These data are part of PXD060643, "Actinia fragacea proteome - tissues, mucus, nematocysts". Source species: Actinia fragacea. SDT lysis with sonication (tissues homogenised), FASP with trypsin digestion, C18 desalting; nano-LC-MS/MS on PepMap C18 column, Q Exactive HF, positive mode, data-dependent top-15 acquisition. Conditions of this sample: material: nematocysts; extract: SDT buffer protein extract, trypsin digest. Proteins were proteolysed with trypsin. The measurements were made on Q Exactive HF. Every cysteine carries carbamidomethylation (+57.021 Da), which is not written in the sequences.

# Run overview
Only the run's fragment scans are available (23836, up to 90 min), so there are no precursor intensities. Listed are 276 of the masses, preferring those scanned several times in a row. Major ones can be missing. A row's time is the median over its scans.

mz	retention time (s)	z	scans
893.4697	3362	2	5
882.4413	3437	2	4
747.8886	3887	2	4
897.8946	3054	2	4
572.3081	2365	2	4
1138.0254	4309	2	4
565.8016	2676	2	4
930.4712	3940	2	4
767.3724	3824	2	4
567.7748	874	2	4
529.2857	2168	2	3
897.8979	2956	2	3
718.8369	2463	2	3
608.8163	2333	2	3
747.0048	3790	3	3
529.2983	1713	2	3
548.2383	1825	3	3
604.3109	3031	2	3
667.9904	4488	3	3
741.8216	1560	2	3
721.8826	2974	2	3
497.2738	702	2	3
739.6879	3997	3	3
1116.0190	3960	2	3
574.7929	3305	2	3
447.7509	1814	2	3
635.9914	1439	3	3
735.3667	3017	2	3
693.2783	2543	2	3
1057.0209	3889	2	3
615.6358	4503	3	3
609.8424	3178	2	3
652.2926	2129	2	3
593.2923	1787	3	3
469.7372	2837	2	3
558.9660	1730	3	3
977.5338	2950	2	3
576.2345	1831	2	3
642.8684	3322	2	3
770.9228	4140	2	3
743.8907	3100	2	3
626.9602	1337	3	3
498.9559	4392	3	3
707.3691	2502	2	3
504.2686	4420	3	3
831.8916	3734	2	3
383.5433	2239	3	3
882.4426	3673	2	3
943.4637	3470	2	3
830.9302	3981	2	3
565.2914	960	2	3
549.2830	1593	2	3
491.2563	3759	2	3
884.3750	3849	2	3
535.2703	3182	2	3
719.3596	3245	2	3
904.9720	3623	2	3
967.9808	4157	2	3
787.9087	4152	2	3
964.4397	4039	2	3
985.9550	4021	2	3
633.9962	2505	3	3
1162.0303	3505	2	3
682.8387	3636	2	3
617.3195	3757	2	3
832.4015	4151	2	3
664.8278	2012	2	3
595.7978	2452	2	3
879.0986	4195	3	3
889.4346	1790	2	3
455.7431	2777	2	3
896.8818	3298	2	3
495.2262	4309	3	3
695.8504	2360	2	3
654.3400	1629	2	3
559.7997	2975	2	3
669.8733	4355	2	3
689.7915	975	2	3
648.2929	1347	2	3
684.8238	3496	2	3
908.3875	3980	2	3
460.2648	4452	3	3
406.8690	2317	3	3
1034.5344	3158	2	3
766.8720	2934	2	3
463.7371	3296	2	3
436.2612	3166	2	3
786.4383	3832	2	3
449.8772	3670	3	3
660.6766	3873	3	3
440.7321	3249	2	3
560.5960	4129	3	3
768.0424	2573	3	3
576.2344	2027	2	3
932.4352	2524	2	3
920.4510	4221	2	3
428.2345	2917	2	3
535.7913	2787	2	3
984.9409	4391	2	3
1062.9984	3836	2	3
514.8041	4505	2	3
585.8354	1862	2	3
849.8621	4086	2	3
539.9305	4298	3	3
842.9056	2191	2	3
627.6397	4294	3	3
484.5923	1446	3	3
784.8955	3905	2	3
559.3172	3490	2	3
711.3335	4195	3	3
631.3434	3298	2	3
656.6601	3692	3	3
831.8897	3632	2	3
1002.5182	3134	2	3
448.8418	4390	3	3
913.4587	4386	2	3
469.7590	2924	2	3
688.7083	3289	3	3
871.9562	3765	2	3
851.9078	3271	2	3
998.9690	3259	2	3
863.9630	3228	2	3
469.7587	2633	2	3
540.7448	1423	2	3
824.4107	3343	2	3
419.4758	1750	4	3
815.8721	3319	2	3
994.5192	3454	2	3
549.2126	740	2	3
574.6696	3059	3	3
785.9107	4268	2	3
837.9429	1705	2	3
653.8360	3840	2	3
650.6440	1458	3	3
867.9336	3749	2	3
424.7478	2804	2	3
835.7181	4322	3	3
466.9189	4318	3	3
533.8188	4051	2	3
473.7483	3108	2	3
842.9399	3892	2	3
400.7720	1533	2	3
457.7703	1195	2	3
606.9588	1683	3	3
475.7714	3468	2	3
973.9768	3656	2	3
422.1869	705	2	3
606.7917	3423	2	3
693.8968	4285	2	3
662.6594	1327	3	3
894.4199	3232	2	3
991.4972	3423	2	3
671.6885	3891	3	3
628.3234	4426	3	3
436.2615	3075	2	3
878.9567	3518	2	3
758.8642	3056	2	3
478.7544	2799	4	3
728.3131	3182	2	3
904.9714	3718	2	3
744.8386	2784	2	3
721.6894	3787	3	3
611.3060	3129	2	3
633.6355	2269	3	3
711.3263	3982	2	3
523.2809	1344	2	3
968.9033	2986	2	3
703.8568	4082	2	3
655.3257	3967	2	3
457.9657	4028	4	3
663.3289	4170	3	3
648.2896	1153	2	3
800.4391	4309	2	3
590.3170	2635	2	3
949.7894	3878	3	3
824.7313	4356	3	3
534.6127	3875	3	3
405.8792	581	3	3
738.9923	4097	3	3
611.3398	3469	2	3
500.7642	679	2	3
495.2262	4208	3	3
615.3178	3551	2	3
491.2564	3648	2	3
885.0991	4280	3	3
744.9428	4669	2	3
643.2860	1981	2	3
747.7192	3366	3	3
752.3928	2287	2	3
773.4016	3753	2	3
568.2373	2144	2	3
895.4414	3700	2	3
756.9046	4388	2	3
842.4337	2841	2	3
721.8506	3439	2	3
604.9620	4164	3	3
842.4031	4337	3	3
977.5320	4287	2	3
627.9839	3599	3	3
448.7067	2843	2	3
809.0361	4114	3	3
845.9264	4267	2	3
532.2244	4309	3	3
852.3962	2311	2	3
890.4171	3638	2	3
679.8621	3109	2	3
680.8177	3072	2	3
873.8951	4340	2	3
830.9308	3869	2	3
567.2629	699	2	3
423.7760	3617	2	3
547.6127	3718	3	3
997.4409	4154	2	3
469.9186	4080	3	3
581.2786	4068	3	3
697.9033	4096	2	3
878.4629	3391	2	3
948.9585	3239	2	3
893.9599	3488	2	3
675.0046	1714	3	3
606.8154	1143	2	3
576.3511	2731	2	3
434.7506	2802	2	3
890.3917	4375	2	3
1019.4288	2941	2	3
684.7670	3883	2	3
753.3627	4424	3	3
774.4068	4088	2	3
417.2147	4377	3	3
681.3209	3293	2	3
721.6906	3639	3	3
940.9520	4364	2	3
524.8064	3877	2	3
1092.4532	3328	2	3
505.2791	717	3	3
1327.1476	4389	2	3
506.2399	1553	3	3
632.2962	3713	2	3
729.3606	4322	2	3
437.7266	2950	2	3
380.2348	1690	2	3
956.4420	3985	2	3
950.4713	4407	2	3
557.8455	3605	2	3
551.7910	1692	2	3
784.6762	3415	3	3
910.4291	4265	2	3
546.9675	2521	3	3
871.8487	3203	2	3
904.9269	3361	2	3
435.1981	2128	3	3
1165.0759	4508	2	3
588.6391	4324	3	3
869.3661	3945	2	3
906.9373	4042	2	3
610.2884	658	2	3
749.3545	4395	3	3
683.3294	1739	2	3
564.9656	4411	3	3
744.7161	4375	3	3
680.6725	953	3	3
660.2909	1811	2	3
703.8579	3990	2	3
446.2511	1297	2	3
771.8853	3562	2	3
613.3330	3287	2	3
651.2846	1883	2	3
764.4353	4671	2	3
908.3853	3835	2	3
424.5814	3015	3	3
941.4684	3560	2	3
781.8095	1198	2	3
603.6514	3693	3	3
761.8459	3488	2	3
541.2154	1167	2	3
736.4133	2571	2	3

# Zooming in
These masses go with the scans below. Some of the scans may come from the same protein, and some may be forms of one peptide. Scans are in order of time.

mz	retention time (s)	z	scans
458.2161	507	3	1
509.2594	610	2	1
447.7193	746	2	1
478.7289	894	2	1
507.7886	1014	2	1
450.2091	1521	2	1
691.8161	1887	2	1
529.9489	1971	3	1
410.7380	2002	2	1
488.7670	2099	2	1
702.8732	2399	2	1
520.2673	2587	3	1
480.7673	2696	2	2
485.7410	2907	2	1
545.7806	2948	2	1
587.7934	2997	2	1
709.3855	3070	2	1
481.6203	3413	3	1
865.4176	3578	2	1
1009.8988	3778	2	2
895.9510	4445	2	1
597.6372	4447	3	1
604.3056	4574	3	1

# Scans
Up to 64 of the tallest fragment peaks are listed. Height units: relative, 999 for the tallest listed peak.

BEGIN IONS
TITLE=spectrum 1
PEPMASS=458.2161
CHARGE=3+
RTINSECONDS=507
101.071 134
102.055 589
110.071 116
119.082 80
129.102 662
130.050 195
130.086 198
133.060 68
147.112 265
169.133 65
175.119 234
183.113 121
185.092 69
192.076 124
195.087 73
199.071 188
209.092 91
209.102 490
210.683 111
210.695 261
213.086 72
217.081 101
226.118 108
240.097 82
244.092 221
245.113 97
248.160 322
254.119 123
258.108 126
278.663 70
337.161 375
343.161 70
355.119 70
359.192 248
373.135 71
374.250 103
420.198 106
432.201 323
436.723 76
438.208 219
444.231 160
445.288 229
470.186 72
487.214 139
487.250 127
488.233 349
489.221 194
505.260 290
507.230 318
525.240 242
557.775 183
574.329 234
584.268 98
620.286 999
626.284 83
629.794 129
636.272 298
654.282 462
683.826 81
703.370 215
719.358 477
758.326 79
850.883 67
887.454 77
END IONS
Leading candidate: none found

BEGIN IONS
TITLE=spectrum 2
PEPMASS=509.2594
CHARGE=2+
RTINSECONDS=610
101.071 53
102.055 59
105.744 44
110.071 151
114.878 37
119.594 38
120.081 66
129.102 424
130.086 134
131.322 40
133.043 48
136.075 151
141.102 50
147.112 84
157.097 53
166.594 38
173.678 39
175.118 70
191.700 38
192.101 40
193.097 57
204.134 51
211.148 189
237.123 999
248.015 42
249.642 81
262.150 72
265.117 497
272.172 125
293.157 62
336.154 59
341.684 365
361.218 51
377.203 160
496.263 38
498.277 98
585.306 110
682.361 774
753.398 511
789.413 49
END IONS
Leading candidate: TYAPSHVSR
Estimated confidence: 0.99
Protein: Coatomer subunit beta' (LOC116298777, A0A6P8I3Q1, Actinia tenebrosa)
Interpreted peaks: 110.071 (imm. H), 136.075 (imm. Y), 175.118 (y1), 237.123 (a2), 249.642 (y4++), 262.150 (y2), 265.117 (b2), 293.157 (y5++), 336.154 (b3), 341.684 (y6++), 361.218 (y3), 377.203 (y7++), 498.277 (y4), 585.306 (y5), 682.361 (y6), 753.398 (y7)

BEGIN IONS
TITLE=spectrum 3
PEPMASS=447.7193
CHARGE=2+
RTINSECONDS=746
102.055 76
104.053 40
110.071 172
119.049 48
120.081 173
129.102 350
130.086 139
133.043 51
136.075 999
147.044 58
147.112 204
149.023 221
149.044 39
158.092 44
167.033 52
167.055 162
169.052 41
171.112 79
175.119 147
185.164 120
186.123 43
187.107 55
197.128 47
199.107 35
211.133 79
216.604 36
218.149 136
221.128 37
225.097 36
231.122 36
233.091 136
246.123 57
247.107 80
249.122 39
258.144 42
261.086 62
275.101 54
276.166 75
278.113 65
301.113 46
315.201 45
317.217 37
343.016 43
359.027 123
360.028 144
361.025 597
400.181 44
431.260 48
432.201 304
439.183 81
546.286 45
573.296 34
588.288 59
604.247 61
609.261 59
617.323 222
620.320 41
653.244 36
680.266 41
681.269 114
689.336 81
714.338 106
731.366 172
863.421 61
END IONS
Leading candidate: YNADNVAK
Estimated confidence: 0.99
Protein: Coatomer subunit beta' (LOC116298777, A0A6P8I3Q1, Actinia tenebrosa)
Interpreted peaks: 129.102 (y1-H2O), 130.086 (y1-NH3), 136.075 (imm. Y), 147.112 (y1), 218.149 (y2), 261.086 (b2-NH3), 278.113 (b2), 301.113 (int(NAD)), 317.217 (y3), 400.181 (int(ADNV)), 431.260 (y4), 546.286 (y5), 617.323 (y6), 714.338 (y7-NH3), 731.366 (y7)

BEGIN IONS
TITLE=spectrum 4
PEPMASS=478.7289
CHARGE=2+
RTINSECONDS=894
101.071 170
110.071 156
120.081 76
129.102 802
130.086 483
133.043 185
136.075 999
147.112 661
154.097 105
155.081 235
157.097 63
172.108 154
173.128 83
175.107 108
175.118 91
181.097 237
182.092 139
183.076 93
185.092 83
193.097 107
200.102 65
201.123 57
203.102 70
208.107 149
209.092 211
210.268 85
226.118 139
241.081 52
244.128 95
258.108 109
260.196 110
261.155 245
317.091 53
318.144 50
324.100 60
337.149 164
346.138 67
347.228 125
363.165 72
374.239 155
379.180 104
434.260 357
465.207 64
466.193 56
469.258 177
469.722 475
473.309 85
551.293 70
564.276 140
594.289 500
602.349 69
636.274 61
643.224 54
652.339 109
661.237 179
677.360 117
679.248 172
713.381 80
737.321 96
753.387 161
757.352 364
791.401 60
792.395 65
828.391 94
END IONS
Leading candidate: QAYCSSIK
Estimated confidence: 0.99
Protein: Protein PRY1-like (LOC116300117, A0A6P8I867, Actinia tenebrosa)
Interpreted peaks: 101.071 (a1), 129.102 (y1-H2O), 130.086 (y1-NH3), 133.043 (imm. C(cam)), 136.075 (imm. Y), 147.112 (y1), 172.108 (a2), 173.128 (int(SI-CO)), 182.092 (b2-H2O), 183.076 (b2-NH3), 200.102 (b2), 201.123 (int(SI)), 260.196 (y2), 324.100 (int(YC)), 346.138 (b3-NH3), 347.228 (y3), 363.165 (b3), 379.180 (y6++), 434.260 (y4), 469.722 (precursor-H2O++), 594.289 (y5), 679.248 (b6-H2O), 757.352 (y6), 828.391 (y7)

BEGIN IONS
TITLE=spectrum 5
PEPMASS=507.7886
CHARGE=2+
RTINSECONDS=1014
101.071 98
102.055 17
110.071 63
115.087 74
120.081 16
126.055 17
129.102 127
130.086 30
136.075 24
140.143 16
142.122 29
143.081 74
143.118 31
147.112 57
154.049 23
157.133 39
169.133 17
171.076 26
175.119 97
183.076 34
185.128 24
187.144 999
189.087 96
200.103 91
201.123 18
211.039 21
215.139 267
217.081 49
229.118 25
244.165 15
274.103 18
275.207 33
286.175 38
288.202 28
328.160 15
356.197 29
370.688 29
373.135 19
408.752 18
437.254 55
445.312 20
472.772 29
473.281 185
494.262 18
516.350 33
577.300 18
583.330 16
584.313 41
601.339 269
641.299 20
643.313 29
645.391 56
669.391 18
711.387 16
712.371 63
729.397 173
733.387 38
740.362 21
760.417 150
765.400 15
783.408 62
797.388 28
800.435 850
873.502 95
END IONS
Leading candidate: TIAQQGQLR
Estimated confidence: 0.99
Protein: Protein PRY1-like (LOC116300117, A0A6P8I867, Actinia tenebrosa)
Interpreted peaks: 101.071 (imm. Q), 157.133 (int(IA-CO)), 175.119 (y1), 185.128 (int(IA)), 187.144 (a2), 200.103 (int(AQ)), 215.139 (b2), 286.175 (b3), 288.202 (y2), 328.160 (int(AQQ)), 473.281 (y4), 584.313 (y5-NH3), 601.339 (y5), 712.371 (y6-NH3), 729.397 (y6), 783.408 (y7-NH3), 800.435 (y7)
Further peaks fit a co-eluting peptide: AALDEAGIKK (2+, m/z 508.29): 143.081 (b2), 147.112 (y1), 275.207 (y2), 445.312 (y4), 516.350 (y5), 645.391 (y6), 760.417 (y7), 873.502 (y8)

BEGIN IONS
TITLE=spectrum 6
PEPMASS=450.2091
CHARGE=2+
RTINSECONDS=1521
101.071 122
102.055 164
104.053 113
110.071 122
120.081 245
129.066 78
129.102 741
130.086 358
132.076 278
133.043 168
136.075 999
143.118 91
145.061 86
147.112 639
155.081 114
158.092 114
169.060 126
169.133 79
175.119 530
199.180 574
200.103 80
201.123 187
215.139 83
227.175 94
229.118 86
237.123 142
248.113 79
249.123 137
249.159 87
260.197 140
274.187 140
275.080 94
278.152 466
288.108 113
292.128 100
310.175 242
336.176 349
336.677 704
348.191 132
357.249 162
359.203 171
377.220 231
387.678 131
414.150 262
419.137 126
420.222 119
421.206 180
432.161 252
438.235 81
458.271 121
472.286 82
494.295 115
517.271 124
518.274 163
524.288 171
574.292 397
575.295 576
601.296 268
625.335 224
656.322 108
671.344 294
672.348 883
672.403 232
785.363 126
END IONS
Leading candidate: NCTFVMK
Estimated confidence: 0.99
Protein: Xylose isomerase (LOC116290900, A0A6P8HMK7, Actinia tenebrosa)
Interpreted peaks: 104.053 (imm. M), 120.081 (imm. F), 129.102 (y1-H2O), 130.086 (y1-NH3), 133.043 (imm. C(cam)), 147.112 (y1), 275.080 (b2), 278.152 (y2), 377.220 (y3), 524.288 (y4), 625.335 (y5), 785.363 (y6)

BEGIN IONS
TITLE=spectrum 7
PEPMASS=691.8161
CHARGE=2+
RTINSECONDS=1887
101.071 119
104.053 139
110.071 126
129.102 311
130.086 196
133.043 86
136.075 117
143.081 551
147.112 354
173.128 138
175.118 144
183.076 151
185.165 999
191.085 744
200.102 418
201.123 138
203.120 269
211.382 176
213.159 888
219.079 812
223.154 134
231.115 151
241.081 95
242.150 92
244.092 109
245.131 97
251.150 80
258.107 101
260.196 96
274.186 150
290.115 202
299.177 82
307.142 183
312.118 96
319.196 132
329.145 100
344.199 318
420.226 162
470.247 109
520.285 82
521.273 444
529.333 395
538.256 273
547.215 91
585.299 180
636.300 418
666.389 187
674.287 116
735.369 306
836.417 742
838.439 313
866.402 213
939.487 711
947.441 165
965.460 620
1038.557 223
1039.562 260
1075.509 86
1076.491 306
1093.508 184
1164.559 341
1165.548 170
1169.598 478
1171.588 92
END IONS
Leading candidate: unidentified

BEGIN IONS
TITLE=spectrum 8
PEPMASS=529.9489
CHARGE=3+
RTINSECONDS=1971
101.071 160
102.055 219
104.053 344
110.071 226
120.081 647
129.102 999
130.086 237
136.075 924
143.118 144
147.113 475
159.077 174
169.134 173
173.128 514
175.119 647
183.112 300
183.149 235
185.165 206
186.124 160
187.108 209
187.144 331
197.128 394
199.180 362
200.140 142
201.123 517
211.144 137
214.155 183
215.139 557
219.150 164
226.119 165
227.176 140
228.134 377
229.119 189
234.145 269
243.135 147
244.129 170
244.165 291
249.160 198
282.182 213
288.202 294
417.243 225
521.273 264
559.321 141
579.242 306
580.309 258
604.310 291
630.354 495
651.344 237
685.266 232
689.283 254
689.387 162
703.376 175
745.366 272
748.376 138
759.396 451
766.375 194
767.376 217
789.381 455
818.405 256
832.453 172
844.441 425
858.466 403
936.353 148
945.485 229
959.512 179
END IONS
Leading candidate: AKESGVANAANLIDSK
Estimated confidence: 0.90
Protein: Uncharacterized protein LOC116303982 (LOC116303982, A0A6P8IRA4, Actinia tenebrosa)
Interpreted peaks: 102.055 (imm. E), 129.102 (y1-H2O), 130.086 (y1-NH3), 147.113 (y1), 183.112 (b2-NH3), 200.140 (b2), 234.145 (y2), 689.387 (y6)

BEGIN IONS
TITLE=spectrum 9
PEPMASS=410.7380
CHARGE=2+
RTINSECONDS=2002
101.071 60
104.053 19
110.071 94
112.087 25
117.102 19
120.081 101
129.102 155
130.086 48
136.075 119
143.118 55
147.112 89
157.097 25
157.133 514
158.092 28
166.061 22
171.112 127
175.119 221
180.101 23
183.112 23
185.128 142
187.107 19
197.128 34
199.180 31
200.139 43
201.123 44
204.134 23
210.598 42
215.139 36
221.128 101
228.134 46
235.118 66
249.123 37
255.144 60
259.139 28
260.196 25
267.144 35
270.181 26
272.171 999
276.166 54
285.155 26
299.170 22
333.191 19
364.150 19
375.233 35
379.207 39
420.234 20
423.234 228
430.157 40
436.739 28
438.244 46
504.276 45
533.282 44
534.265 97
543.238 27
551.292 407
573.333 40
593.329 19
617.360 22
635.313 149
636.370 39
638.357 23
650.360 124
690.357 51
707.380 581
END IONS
Leading candidate: LGVQFTR
Estimated confidence: 0.99
Protein: Uncharacterized protein LOC116305623 (LOC116305623, A0A6P8IVU9, Actinia tenebrosa)
Interpreted peaks: 101.071 (imm. Q), 112.087 (imm. R-NH3), 120.081 (imm. F), 143.118 (a2), 158.092 (y1-NH3), 171.112 (b2), 175.119 (y1), 259.139 (y2-NH3), 267.144 (y4-H2O++), 270.181 (b3), 276.166 (y2), 285.155 (int(GVQ)), 423.234 (y3), 533.282 (y4-H2O), 534.265 (y4-NH3), 551.292 (y4), 650.360 (y5), 690.357 (y6-NH3), 707.380 (y6)

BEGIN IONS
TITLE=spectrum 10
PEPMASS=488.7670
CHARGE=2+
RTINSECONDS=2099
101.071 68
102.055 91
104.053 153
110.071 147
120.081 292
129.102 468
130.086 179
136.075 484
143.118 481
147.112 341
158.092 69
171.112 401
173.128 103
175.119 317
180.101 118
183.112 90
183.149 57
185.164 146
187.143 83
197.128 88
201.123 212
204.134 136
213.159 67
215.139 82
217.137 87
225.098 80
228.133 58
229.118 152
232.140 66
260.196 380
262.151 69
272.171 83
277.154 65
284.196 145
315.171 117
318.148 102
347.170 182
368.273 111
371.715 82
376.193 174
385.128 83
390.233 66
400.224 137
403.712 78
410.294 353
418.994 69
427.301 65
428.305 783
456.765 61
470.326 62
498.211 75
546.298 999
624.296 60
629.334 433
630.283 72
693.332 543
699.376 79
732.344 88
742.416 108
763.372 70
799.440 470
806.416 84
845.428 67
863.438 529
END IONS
Leading candidate: IGLM[Oxidation]GLNSR
Estimated confidence: 0.99
Protein: Alanine--glyoxylate aminotransferase (LOC116300507, A0A6P8ICF4, Actinia tenebrosa)
Interpreted peaks: 104.053 (imm. M), 143.118 (a2), 158.092 (y1-NH3), 171.112 (b2), 175.119 (y1), 262.151 (y2), 284.196 (b3), 315.171 (y6-CH4SO++), 318.148 (int(GLM[Oxidation])), 347.170 (y6++), 371.715 (y7-CH4SO++), 376.193 (y3), 403.712 (y7++), 456.765 (precursor-CH4SO++), 546.298 (y5), 629.334 (y6-CH4SO), 693.332 (y6), 742.416 (y7-CH4SO), 799.440 (y8-CH4SO), 806.416 (y7), 845.428 (y8-H2O), 863.438 (y8)

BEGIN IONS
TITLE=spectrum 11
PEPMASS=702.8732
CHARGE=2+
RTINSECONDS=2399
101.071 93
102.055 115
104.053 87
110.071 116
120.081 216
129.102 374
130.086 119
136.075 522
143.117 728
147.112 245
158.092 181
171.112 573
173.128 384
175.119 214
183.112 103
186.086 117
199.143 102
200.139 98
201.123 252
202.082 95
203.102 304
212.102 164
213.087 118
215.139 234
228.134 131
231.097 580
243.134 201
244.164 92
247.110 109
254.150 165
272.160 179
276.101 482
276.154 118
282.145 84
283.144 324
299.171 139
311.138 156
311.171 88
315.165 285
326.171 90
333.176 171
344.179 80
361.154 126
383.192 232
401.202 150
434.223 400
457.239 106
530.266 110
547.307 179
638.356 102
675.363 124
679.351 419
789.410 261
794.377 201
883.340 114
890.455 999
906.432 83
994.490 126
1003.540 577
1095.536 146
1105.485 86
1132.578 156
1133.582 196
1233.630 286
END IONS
Leading candidate: AVTELTNQLTGEK isolated at M+1
Estimated confidence: 0.99
Protein: GRIP1-associated protein 1-like (LOC116301429, A0A6P8IHP4, Actinia tenebrosa)
Interpreted peaks: 101.071 (imm. Q), 102.055 (imm. E), 129.102 (y1-H2O), 130.086 (y1-NH3), 143.117 (a2), 147.112 (y1), 171.112 (b2), 173.128 (int(VT-CO)), 183.112 (int(VT-H2O)), 201.123 (int(VT)), 203.102 (int(TE-CO)), 213.087 (int(TE-H2O)), 215.139 (int(LT)), 231.097 (int(TE)), 243.134 (int(EL)), 244.164 (a3), 254.150 (b3-H2O), 272.160 (b3), 276.154 (y2), 315.165 (y3-H2O), 326.171 (int(TEL-H2O)), 333.176 (y3), 344.179 (int(TEL)), 383.192 (b4-H2O), 401.202 (b4), 434.223 (y4), 457.239 (int(LTNQ)), 547.307 (y5), 675.363 (y6), 789.410 (y7), 890.455 (y8), 1003.540 (y9), 1132.578 (y10), 1133.582 (y10 isotope), 1233.630 (y11)

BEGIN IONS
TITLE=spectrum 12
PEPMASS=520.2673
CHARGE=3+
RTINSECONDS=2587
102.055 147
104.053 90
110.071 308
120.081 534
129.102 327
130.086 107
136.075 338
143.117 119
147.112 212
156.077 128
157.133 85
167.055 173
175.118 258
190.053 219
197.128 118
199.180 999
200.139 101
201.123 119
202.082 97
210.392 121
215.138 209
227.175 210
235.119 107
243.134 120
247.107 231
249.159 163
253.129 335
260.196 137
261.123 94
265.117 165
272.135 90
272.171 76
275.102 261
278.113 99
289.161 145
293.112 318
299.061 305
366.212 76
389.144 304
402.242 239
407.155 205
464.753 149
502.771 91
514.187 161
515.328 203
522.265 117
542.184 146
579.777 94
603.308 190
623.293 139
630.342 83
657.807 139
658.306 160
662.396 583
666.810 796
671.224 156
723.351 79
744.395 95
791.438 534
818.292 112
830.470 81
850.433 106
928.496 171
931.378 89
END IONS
Leading candidate: LISSDDHEFIINR
Estimated confidence: 0.99
Protein: Elongin-C (LOC116298834, A0A6P8IC78, Actinia tenebrosa)
Interpreted peaks: 102.055 (imm. E), 110.071 (imm. H), 120.081 (imm. F), 175.118 (y1), 199.180 (a2), 201.123 (int(IS)), 227.175 (b2), 272.135 (y2-NH3), 289.161 (y2), 402.242 (y3), 464.753 (y7++), 515.328 (y4), 522.265 (y8++), 579.777 (y9++), 623.293 (y10++), 657.807 (y11-H2O++), 658.306 (y11-H2O++ isotope), 662.396 (y5), 666.810 (y11++), 723.351 (y12++), 791.438 (y6), 928.496 (y7)

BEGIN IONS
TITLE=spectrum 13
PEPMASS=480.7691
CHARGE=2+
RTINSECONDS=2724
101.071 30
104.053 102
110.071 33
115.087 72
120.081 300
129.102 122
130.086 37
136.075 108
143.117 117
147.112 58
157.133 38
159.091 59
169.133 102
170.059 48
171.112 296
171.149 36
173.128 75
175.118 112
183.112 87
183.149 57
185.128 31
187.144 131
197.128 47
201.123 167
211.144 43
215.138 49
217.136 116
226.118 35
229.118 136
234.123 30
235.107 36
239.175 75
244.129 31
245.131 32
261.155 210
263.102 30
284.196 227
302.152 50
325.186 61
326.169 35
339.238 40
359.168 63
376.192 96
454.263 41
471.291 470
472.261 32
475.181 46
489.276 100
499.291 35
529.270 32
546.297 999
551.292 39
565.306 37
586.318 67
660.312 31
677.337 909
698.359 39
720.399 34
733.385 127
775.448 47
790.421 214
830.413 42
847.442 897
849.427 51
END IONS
Relative to scan 10, this peptide measures about 16.00 Da lighter. Shared peaks include that scan's b2, b3, y1, y3 and y5. Shifted by that mass: that scan's y6 to 677.337, y7 to 790.421, y8 to 847.442.
Leading candidate: IGLMGLNSR
Estimated confidence: 0.99
Protein: Alanine--glyoxylate aminotransferase (LOC116300507, A0A6P8ICF4, Actinia tenebrosa)
Interpreted peaks: 104.053 (imm. M), 143.117 (a2), 171.112 (b2), 175.118 (y1), 217.136 (int(LM-CO)), 245.131 (int(LM)), 284.196 (b3), 302.152 (int(GLM)), 359.168 (y3-NH3), 376.192 (y3), 472.261 (b5), 489.276 (y4), 529.270 (y5-NH3), 546.297 (y5), 660.312 (y6-NH3), 677.337 (y6), 790.421 (y7), 830.413 (y8-NH3), 847.442 (y8)

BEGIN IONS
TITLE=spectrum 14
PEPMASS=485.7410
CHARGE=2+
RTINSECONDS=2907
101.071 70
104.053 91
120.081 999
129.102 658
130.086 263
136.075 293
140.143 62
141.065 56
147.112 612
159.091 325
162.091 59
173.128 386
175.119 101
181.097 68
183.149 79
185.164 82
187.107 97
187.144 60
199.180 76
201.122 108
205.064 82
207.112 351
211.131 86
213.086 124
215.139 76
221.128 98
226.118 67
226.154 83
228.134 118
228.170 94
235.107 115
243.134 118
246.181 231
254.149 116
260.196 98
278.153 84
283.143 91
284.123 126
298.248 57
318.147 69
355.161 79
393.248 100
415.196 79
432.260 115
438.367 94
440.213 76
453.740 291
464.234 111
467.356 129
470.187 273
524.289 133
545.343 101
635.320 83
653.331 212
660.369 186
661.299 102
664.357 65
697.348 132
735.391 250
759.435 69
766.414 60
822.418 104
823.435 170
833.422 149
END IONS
Leading candidate: M[Oxidation]GLEMFVK
Estimated confidence: 0.99
Protein: Alanine--glyoxylate aminotransferase (LOC116300507, A0A6P8ICF4, Actinia tenebrosa)
Interpreted peaks: 104.053 (imm. M), 120.081 (imm. F), 129.102 (y1-H2O), 130.086 (y1-NH3), 141.065 (b2-CH4SO), 147.112 (y1), 205.064 (b2), 228.170 (y2-H2O), 246.181 (y2), 254.149 (b3-CH4SO), 318.147 (b3), 393.248 (y3), 453.740 (precursor-CH4SO++), 524.289 (y4), 635.320 (y5-H2O), 653.331 (y5), 661.299 (b6-CH4SO), 766.414 (y6), 823.435 (y7)

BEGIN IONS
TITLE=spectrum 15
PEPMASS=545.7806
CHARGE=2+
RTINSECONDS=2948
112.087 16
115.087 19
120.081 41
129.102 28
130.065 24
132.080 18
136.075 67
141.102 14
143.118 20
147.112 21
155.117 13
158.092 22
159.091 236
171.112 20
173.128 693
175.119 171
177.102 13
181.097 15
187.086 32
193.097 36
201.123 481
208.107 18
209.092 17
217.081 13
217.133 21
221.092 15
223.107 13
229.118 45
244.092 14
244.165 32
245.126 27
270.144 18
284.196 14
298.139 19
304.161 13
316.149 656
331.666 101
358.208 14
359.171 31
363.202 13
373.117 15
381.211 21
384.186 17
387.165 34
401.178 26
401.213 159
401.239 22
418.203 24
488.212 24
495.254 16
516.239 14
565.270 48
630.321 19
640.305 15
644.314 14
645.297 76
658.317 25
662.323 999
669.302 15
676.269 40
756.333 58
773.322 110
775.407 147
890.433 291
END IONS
Leading candidate: SLDIPFNER
Estimated confidence: 0.99
Protein: Uncharacterized protein LOC116305623 (LOC116305623, A0A6P8IVU9, Actinia tenebrosa)
Interpreted peaks: 112.087 (imm. R-NH3), 120.081 (imm. F), 158.092 (y1-NH3), 173.128 (a2), 175.119 (y1), 201.123 (b2), 217.133 (int(PF-CO)), 229.118 (int(LD)), 244.092 (int(NE)), 245.126 (int(PF)), 298.139 (b3-H2O), 304.161 (y2), 316.149 (b3), 331.666 (y5++), 359.171 (int(PFN)), 401.178 (y3-NH3), 418.203 (y3), 488.212 (int(PFNE)), 565.270 (y4), 644.314 (y5-H2O), 645.297 (y5-NH3), 662.323 (y5), 775.407 (y6), 890.433 (y7)

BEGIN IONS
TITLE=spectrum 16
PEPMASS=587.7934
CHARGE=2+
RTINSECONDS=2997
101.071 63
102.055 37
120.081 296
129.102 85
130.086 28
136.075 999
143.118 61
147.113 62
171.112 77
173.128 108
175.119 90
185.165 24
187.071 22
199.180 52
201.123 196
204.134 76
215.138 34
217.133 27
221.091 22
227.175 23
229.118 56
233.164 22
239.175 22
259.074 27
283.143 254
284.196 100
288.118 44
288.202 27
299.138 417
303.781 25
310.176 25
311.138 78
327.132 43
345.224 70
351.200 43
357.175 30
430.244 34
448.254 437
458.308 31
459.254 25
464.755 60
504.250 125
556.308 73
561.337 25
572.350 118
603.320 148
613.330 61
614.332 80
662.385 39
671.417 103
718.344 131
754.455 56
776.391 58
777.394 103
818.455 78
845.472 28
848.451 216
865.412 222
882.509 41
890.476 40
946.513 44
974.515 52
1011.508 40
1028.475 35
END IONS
Leading candidate: YYGETLPFGK
Estimated confidence: 0.99
Protein: Lysosomal Pro-X carboxypeptidase (LOC116304730, A0A6P8ITM8, Actinia tenebrosa)
Interpreted peaks: 102.055 (imm. E), 120.081 (imm. F), 129.102 (y1-H2O), 130.086 (y1-NH3), 136.075 (imm. Y), 147.113 (y1), 187.071 (int(GE)), 204.134 (y2), 215.138 (int(TL)), 221.091 (int(YG)), 288.118 (int(GET)), 299.138 (a2), 327.132 (b2), 351.200 (y3), 430.244 (y4-H2O), 448.254 (y4), 561.337 (y5), 662.385 (y6), 848.451 (y8), 1011.508 (y9), 1028.475 (b9)

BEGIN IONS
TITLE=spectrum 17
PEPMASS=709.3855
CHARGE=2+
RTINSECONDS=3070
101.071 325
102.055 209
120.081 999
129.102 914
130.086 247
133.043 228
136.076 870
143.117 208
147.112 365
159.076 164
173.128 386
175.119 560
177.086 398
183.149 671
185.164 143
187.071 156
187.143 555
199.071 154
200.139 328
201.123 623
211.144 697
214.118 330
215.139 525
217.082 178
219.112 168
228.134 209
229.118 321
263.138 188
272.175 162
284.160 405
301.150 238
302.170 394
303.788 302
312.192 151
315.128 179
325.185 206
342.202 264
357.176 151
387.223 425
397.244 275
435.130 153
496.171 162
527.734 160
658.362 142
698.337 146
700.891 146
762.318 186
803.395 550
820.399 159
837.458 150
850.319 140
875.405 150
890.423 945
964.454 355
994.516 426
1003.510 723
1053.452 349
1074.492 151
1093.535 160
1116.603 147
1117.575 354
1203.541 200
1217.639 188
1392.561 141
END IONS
Leading candidate: SLTILSGNLNETR
Estimated confidence: 0.95
Protein: Peroxisomal membrane protein 11C-like (LOC116293452, A0A6P8HVW8, Actinia tenebrosa)
Interpreted peaks: 102.055 (imm. E), 173.128 (a2), 175.119 (y1), 201.123 (b2), 284.160 (b3-H2O), 302.170 (b3), 357.176 (int(LNE)), 397.244 (b4-H2O), 803.395 (y7), 890.423 (y8), 1003.510 (y9), 1116.603 (y10), 1217.639 (y11)

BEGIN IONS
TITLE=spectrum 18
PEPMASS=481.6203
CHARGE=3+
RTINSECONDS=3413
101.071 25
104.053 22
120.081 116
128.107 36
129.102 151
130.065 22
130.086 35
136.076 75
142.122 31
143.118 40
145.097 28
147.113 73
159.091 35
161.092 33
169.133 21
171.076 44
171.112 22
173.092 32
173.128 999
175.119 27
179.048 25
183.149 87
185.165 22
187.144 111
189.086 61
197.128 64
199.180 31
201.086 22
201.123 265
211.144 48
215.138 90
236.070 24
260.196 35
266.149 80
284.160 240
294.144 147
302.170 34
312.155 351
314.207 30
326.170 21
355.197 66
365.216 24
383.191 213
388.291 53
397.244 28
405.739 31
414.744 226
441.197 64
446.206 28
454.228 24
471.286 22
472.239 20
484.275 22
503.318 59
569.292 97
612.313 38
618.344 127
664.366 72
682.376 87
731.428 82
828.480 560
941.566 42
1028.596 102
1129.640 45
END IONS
Leading candidate: SLITSLPIDDKLK
Estimated confidence: 0.99
Protein: Uncharacterized protein LOC116305623 (LOC116305623, A0A6P8IVU9, Actinia tenebrosa)
Interpreted peaks: 129.102 (y1-H2O), 130.086 (y1-NH3), 147.113 (y1), 161.092 (int(TS-CO)), 171.076 (int(TS-H2O)), 173.128 (a2), 183.149 (int(LP-CO)), 187.144 (int(IT-CO)), 189.086 (int(TS)), 197.128 (int(IT-H2O)), 201.123 (b2), 211.144 (int(LP)), 215.138 (int(IT)), 260.196 (y2), 284.160 (int(ITS-H2O)), 302.170 (int(ITS)), 314.207 (b3), 326.170 (int(PID)), 388.291 (y3), 397.244 (b4-H2O), 405.739 (y7-H2O++), 414.744 (y7++), 441.197 (int(PIDD)), 471.286 (y8++), 472.239 (int(IDDK)), 484.275 (b5-H2O), 503.318 (y4), 569.292 (int(PIDDK)), 618.344 (y5), 682.376 (int(PIDDKL)), 731.428 (y6), 828.480 (y7), 941.566 (y8), 1028.596 (y9), 1129.640 (y10)

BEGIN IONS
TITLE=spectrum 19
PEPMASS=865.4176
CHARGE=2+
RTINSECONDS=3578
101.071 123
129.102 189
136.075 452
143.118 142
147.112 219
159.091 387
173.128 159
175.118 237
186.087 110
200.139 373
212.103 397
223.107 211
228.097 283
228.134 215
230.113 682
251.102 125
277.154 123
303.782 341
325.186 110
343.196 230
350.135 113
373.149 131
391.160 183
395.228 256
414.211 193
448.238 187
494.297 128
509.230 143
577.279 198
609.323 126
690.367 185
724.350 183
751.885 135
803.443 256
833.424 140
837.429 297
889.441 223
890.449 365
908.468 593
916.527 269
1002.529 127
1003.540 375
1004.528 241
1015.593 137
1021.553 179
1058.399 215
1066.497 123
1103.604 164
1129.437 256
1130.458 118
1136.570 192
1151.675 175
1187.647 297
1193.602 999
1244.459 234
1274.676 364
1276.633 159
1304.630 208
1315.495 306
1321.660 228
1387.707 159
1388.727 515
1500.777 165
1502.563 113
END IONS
Leading candidate: no reliable match

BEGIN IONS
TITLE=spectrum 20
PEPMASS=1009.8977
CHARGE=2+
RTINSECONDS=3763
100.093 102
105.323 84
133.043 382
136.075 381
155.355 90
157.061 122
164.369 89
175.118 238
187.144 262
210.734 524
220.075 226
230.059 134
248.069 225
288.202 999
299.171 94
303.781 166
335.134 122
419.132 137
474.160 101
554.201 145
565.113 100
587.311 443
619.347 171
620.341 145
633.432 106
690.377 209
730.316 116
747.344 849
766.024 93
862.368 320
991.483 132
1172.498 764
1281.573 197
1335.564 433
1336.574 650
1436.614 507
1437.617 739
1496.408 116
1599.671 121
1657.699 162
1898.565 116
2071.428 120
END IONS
Leading candidate: unknown
Part of the spectrum fits: CSNGYTYYFDCPSDLR (2+, m/z 1009.41): 175.118 (y1), 248.069 (b2), 288.202 (y2), 419.132 (b4), 587.311 (y5), 747.344 (y6), 862.368 (y7), 1172.498 (y9), 1335.564 (y10), 1436.614 (y11), 1599.671 (y12)

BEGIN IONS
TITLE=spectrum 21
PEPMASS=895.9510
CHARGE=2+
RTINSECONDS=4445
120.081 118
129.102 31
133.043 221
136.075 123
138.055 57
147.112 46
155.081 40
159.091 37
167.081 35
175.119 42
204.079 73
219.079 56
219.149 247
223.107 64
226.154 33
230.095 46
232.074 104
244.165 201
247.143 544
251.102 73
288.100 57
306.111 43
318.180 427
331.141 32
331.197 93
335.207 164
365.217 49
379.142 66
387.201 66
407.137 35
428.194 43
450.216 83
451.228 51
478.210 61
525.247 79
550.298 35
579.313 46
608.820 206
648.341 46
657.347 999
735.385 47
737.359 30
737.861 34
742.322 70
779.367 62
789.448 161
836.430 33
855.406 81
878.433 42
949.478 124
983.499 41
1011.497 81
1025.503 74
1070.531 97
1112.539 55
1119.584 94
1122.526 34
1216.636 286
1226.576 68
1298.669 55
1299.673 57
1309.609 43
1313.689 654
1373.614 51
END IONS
Leading candidate: VFACPPGICPITFSPK
Estimated confidence: 0.99
Protein: Alanine--glyoxylate aminotransferase (LOC116300507, A0A6P8ICF4, Actinia tenebrosa)
Interpreted peaks: 120.081 (imm. F), 129.102 (y1-H2O), 133.043 (imm. C(cam)), 147.112 (y1), 155.081 (int(PG)), 204.079 (int(AC-CO)), 219.149 (a2), 226.154 (y2-H2O), 232.074 (int(AC)), 244.165 (y2), 247.143 (b2), 318.180 (b3), 331.141 (int(GIC)), 331.197 (y3), 365.217 (int(PPGI)), 379.142 (int(FAC)), 428.194 (int(PGIC)), 450.216 (a4), 478.210 (b4), 525.247 (int(PPGIC)), 579.313 (y5), 608.820 (y11++), 648.341 (y12-H2O++), 657.347 (y12++), 737.359 (y13++), 737.861 (y13++ isotope), 789.448 (y7), 949.478 (y8), 1119.584 (y10), 1216.636 (y11), 1313.689 (y12)

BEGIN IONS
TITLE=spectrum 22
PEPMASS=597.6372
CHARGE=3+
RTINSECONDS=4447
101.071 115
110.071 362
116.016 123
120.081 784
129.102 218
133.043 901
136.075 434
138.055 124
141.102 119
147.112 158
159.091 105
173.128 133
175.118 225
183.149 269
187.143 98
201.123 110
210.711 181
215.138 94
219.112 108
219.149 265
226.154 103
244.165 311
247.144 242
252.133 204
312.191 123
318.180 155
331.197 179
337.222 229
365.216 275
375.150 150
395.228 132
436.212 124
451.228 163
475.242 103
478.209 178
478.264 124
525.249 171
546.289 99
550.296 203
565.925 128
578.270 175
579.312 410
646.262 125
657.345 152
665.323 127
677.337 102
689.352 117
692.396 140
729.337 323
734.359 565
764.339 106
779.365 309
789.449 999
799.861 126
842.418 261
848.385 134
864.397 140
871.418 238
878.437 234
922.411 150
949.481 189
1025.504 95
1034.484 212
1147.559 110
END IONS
The same neutral mass as scan 21, in a different charge state and at about the same time. Shared peaks include that scan's b4, y1, y2, y3, y5, y7, y8 and y12++.
Leading candidate: VFACPPGICPITFSPK
Estimated confidence: 0.99
Protein: Alanine--glyoxylate aminotransferase (LOC116300507, A0A6P8ICF4, Actinia tenebrosa)
Interpreted peaks: 120.081 (imm. F), 129.102 (y1-H2O), 133.043 (imm. C(cam)), 147.112 (y1), 219.149 (a2), 226.154 (y2-H2O), 244.165 (y2), 247.144 (b2), 252.133 (int(PPG)), 312.191 (int(PIT)), 318.180 (b3), 331.197 (y3), 365.216 (int(PPGI)), 395.228 (y7++), 475.242 (y8++), 478.209 (b4), 478.264 (y4), 525.249 (int(PPGIC)), 546.289 (int(PITFS)), 579.312 (y5), 657.345 (y12++), 692.396 (y6), 729.337 (b7), 789.449 (y7), 842.418 (b8), 949.481 (y8)

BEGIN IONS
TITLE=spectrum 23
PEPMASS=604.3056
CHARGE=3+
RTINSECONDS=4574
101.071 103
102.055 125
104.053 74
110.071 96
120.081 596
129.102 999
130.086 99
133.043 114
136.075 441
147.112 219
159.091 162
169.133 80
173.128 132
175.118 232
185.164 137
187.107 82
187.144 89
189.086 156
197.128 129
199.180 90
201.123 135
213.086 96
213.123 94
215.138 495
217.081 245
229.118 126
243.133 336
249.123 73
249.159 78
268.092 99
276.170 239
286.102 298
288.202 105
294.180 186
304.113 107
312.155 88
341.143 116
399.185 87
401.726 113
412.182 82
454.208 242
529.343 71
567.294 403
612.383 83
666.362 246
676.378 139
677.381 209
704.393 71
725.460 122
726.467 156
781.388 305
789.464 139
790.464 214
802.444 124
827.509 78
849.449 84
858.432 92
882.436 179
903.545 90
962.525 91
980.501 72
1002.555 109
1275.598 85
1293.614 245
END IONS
Leading candidate: IEFKPDAGATDVLCFK
Estimated confidence: 0.99
Protein: Xylose isomerase (LOC116290900, A0A6P8HMK7, Actinia tenebrosa)
Interpreted peaks: 102.055 (imm. E), 120.081 (imm. F), 129.102 (y1-H2O), 130.086 (y1-NH3), 133.043 (imm. C(cam)), 147.112 (y1), 215.138 (a2), 243.133 (b2), 276.170 (y2-H2O), 294.180 (y2), 341.143 (int(PDAG)), 412.182 (int(PDAGA)), 454.208 (y3), 567.294 (y4), 666.362 (y5), 781.388 (y6), 858.432 (b8), 882.436 (y7), 1275.598 (y12-H2O), 1293.614 (y12)

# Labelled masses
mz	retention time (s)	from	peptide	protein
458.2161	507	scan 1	unknown	-
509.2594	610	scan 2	TYAPSHVSR	Coatomer subunit beta' (A0A6P8I3Q1)
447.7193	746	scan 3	YNADNVAK	Coatomer subunit beta' (A0A6P8I3Q1)
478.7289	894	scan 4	QAYCSSIK	Protein PRY1-like (A0A6P8I867)
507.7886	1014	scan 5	TIAQQGQLR	Protein PRY1-like (A0A6P8I867)
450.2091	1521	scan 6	NCTFVMK	Xylose isomerase (A0A6P8HMK7)
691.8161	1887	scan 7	unknown	-
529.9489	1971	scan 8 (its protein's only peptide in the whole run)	AKESGVANAANLIDSK	Uncharacterized protein LOC116303982 (A0A6P8IRA4) (rests on one peptide)
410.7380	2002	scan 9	LGVQFTR	Uncharacterized protein LOC116305623 (A0A6P8IVU9)
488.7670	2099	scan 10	IGLM[Oxidation]GLNSR	Alanine--glyoxylate aminotransferase (A0A6P8ICF4)
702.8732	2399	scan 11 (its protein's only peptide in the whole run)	AVTELTNQLTGEK isolated at M+1	GRIP1-associated protein 1-like (A0A6P8IHP4) (rests on one peptide)
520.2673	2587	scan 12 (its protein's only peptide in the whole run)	LISSDDHEFIINR	Elongin-C (A0A6P8IC78) (rests on one peptide)
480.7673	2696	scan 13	IGLMGLNSR	Alanine--glyoxylate aminotransferase (A0A6P8ICF4)
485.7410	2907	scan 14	M[Oxidation]GLEMFVK	Alanine--glyoxylate aminotransferase (A0A6P8ICF4)
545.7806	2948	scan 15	SLDIPFNER	Uncharacterized protein LOC116305623 (A0A6P8IVU9)
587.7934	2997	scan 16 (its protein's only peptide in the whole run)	YYGETLPFGK	Lysosomal Pro-X carboxypeptidase (A0A6P8ITM8) (rests on one peptide)
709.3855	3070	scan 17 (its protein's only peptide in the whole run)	SLTILSGNLNETR	Peroxisomal membrane protein 11C-like (A0A6P8HVW8) (rests on one peptide)
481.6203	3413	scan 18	SLITSLPIDDKLK	Uncharacterized protein LOC116305623 (A0A6P8IVU9)
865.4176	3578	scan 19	unknown	-
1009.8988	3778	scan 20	unknown	-
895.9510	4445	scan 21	VFACPPGICPITFSPK	Alanine--glyoxylate aminotransferase (A0A6P8ICF4)
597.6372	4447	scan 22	VFACPPGICPITFSPK	Alanine--glyoxylate aminotransferase (A0A6P8ICF4)
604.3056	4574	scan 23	IEFKPDAGATDVLCFK	Xylose isomerase (A0A6P8HMK7)

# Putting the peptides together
- Scans 2 and 3: 2 peptides of Coatomer subunit beta' (LOC116298777, A0A6P8I3Q1, Actinia tenebrosa). These scans cover residues 489-496 and 759-767 of its 966 residues.
- Scans 4 and 5: 2 peptides of Protein PRY1-like (LOC116300117, A0A6P8I867, Actinia tenebrosa). These scans cover residues 175-183 and 296-303 of its 322 residues.
- Scans 6 and 23: 2 peptides of Xylose isomerase (LOC116290900, A0A6P8HMK7, Actinia tenebrosa). These scans cover residues 30-45 and 337-343 of its 456 residues.
- Scans 9, 15 and 18: 3 peptides of Uncharacterized protein LOC116305623 (LOC116305623, A0A6P8IVU9, Actinia tenebrosa). These scans cover residues 34-46, 157-163 and 324-332 of its 357 residues.
- Scans 10, 13, 14, 21 and 22: 3 peptides of Alanine--glyoxylate aminotransferase (LOC116300507, A0A6P8ICF4, Actinia tenebrosa). These scans cover residues 214-229, 309-316 and 366-374 of its 396 residues.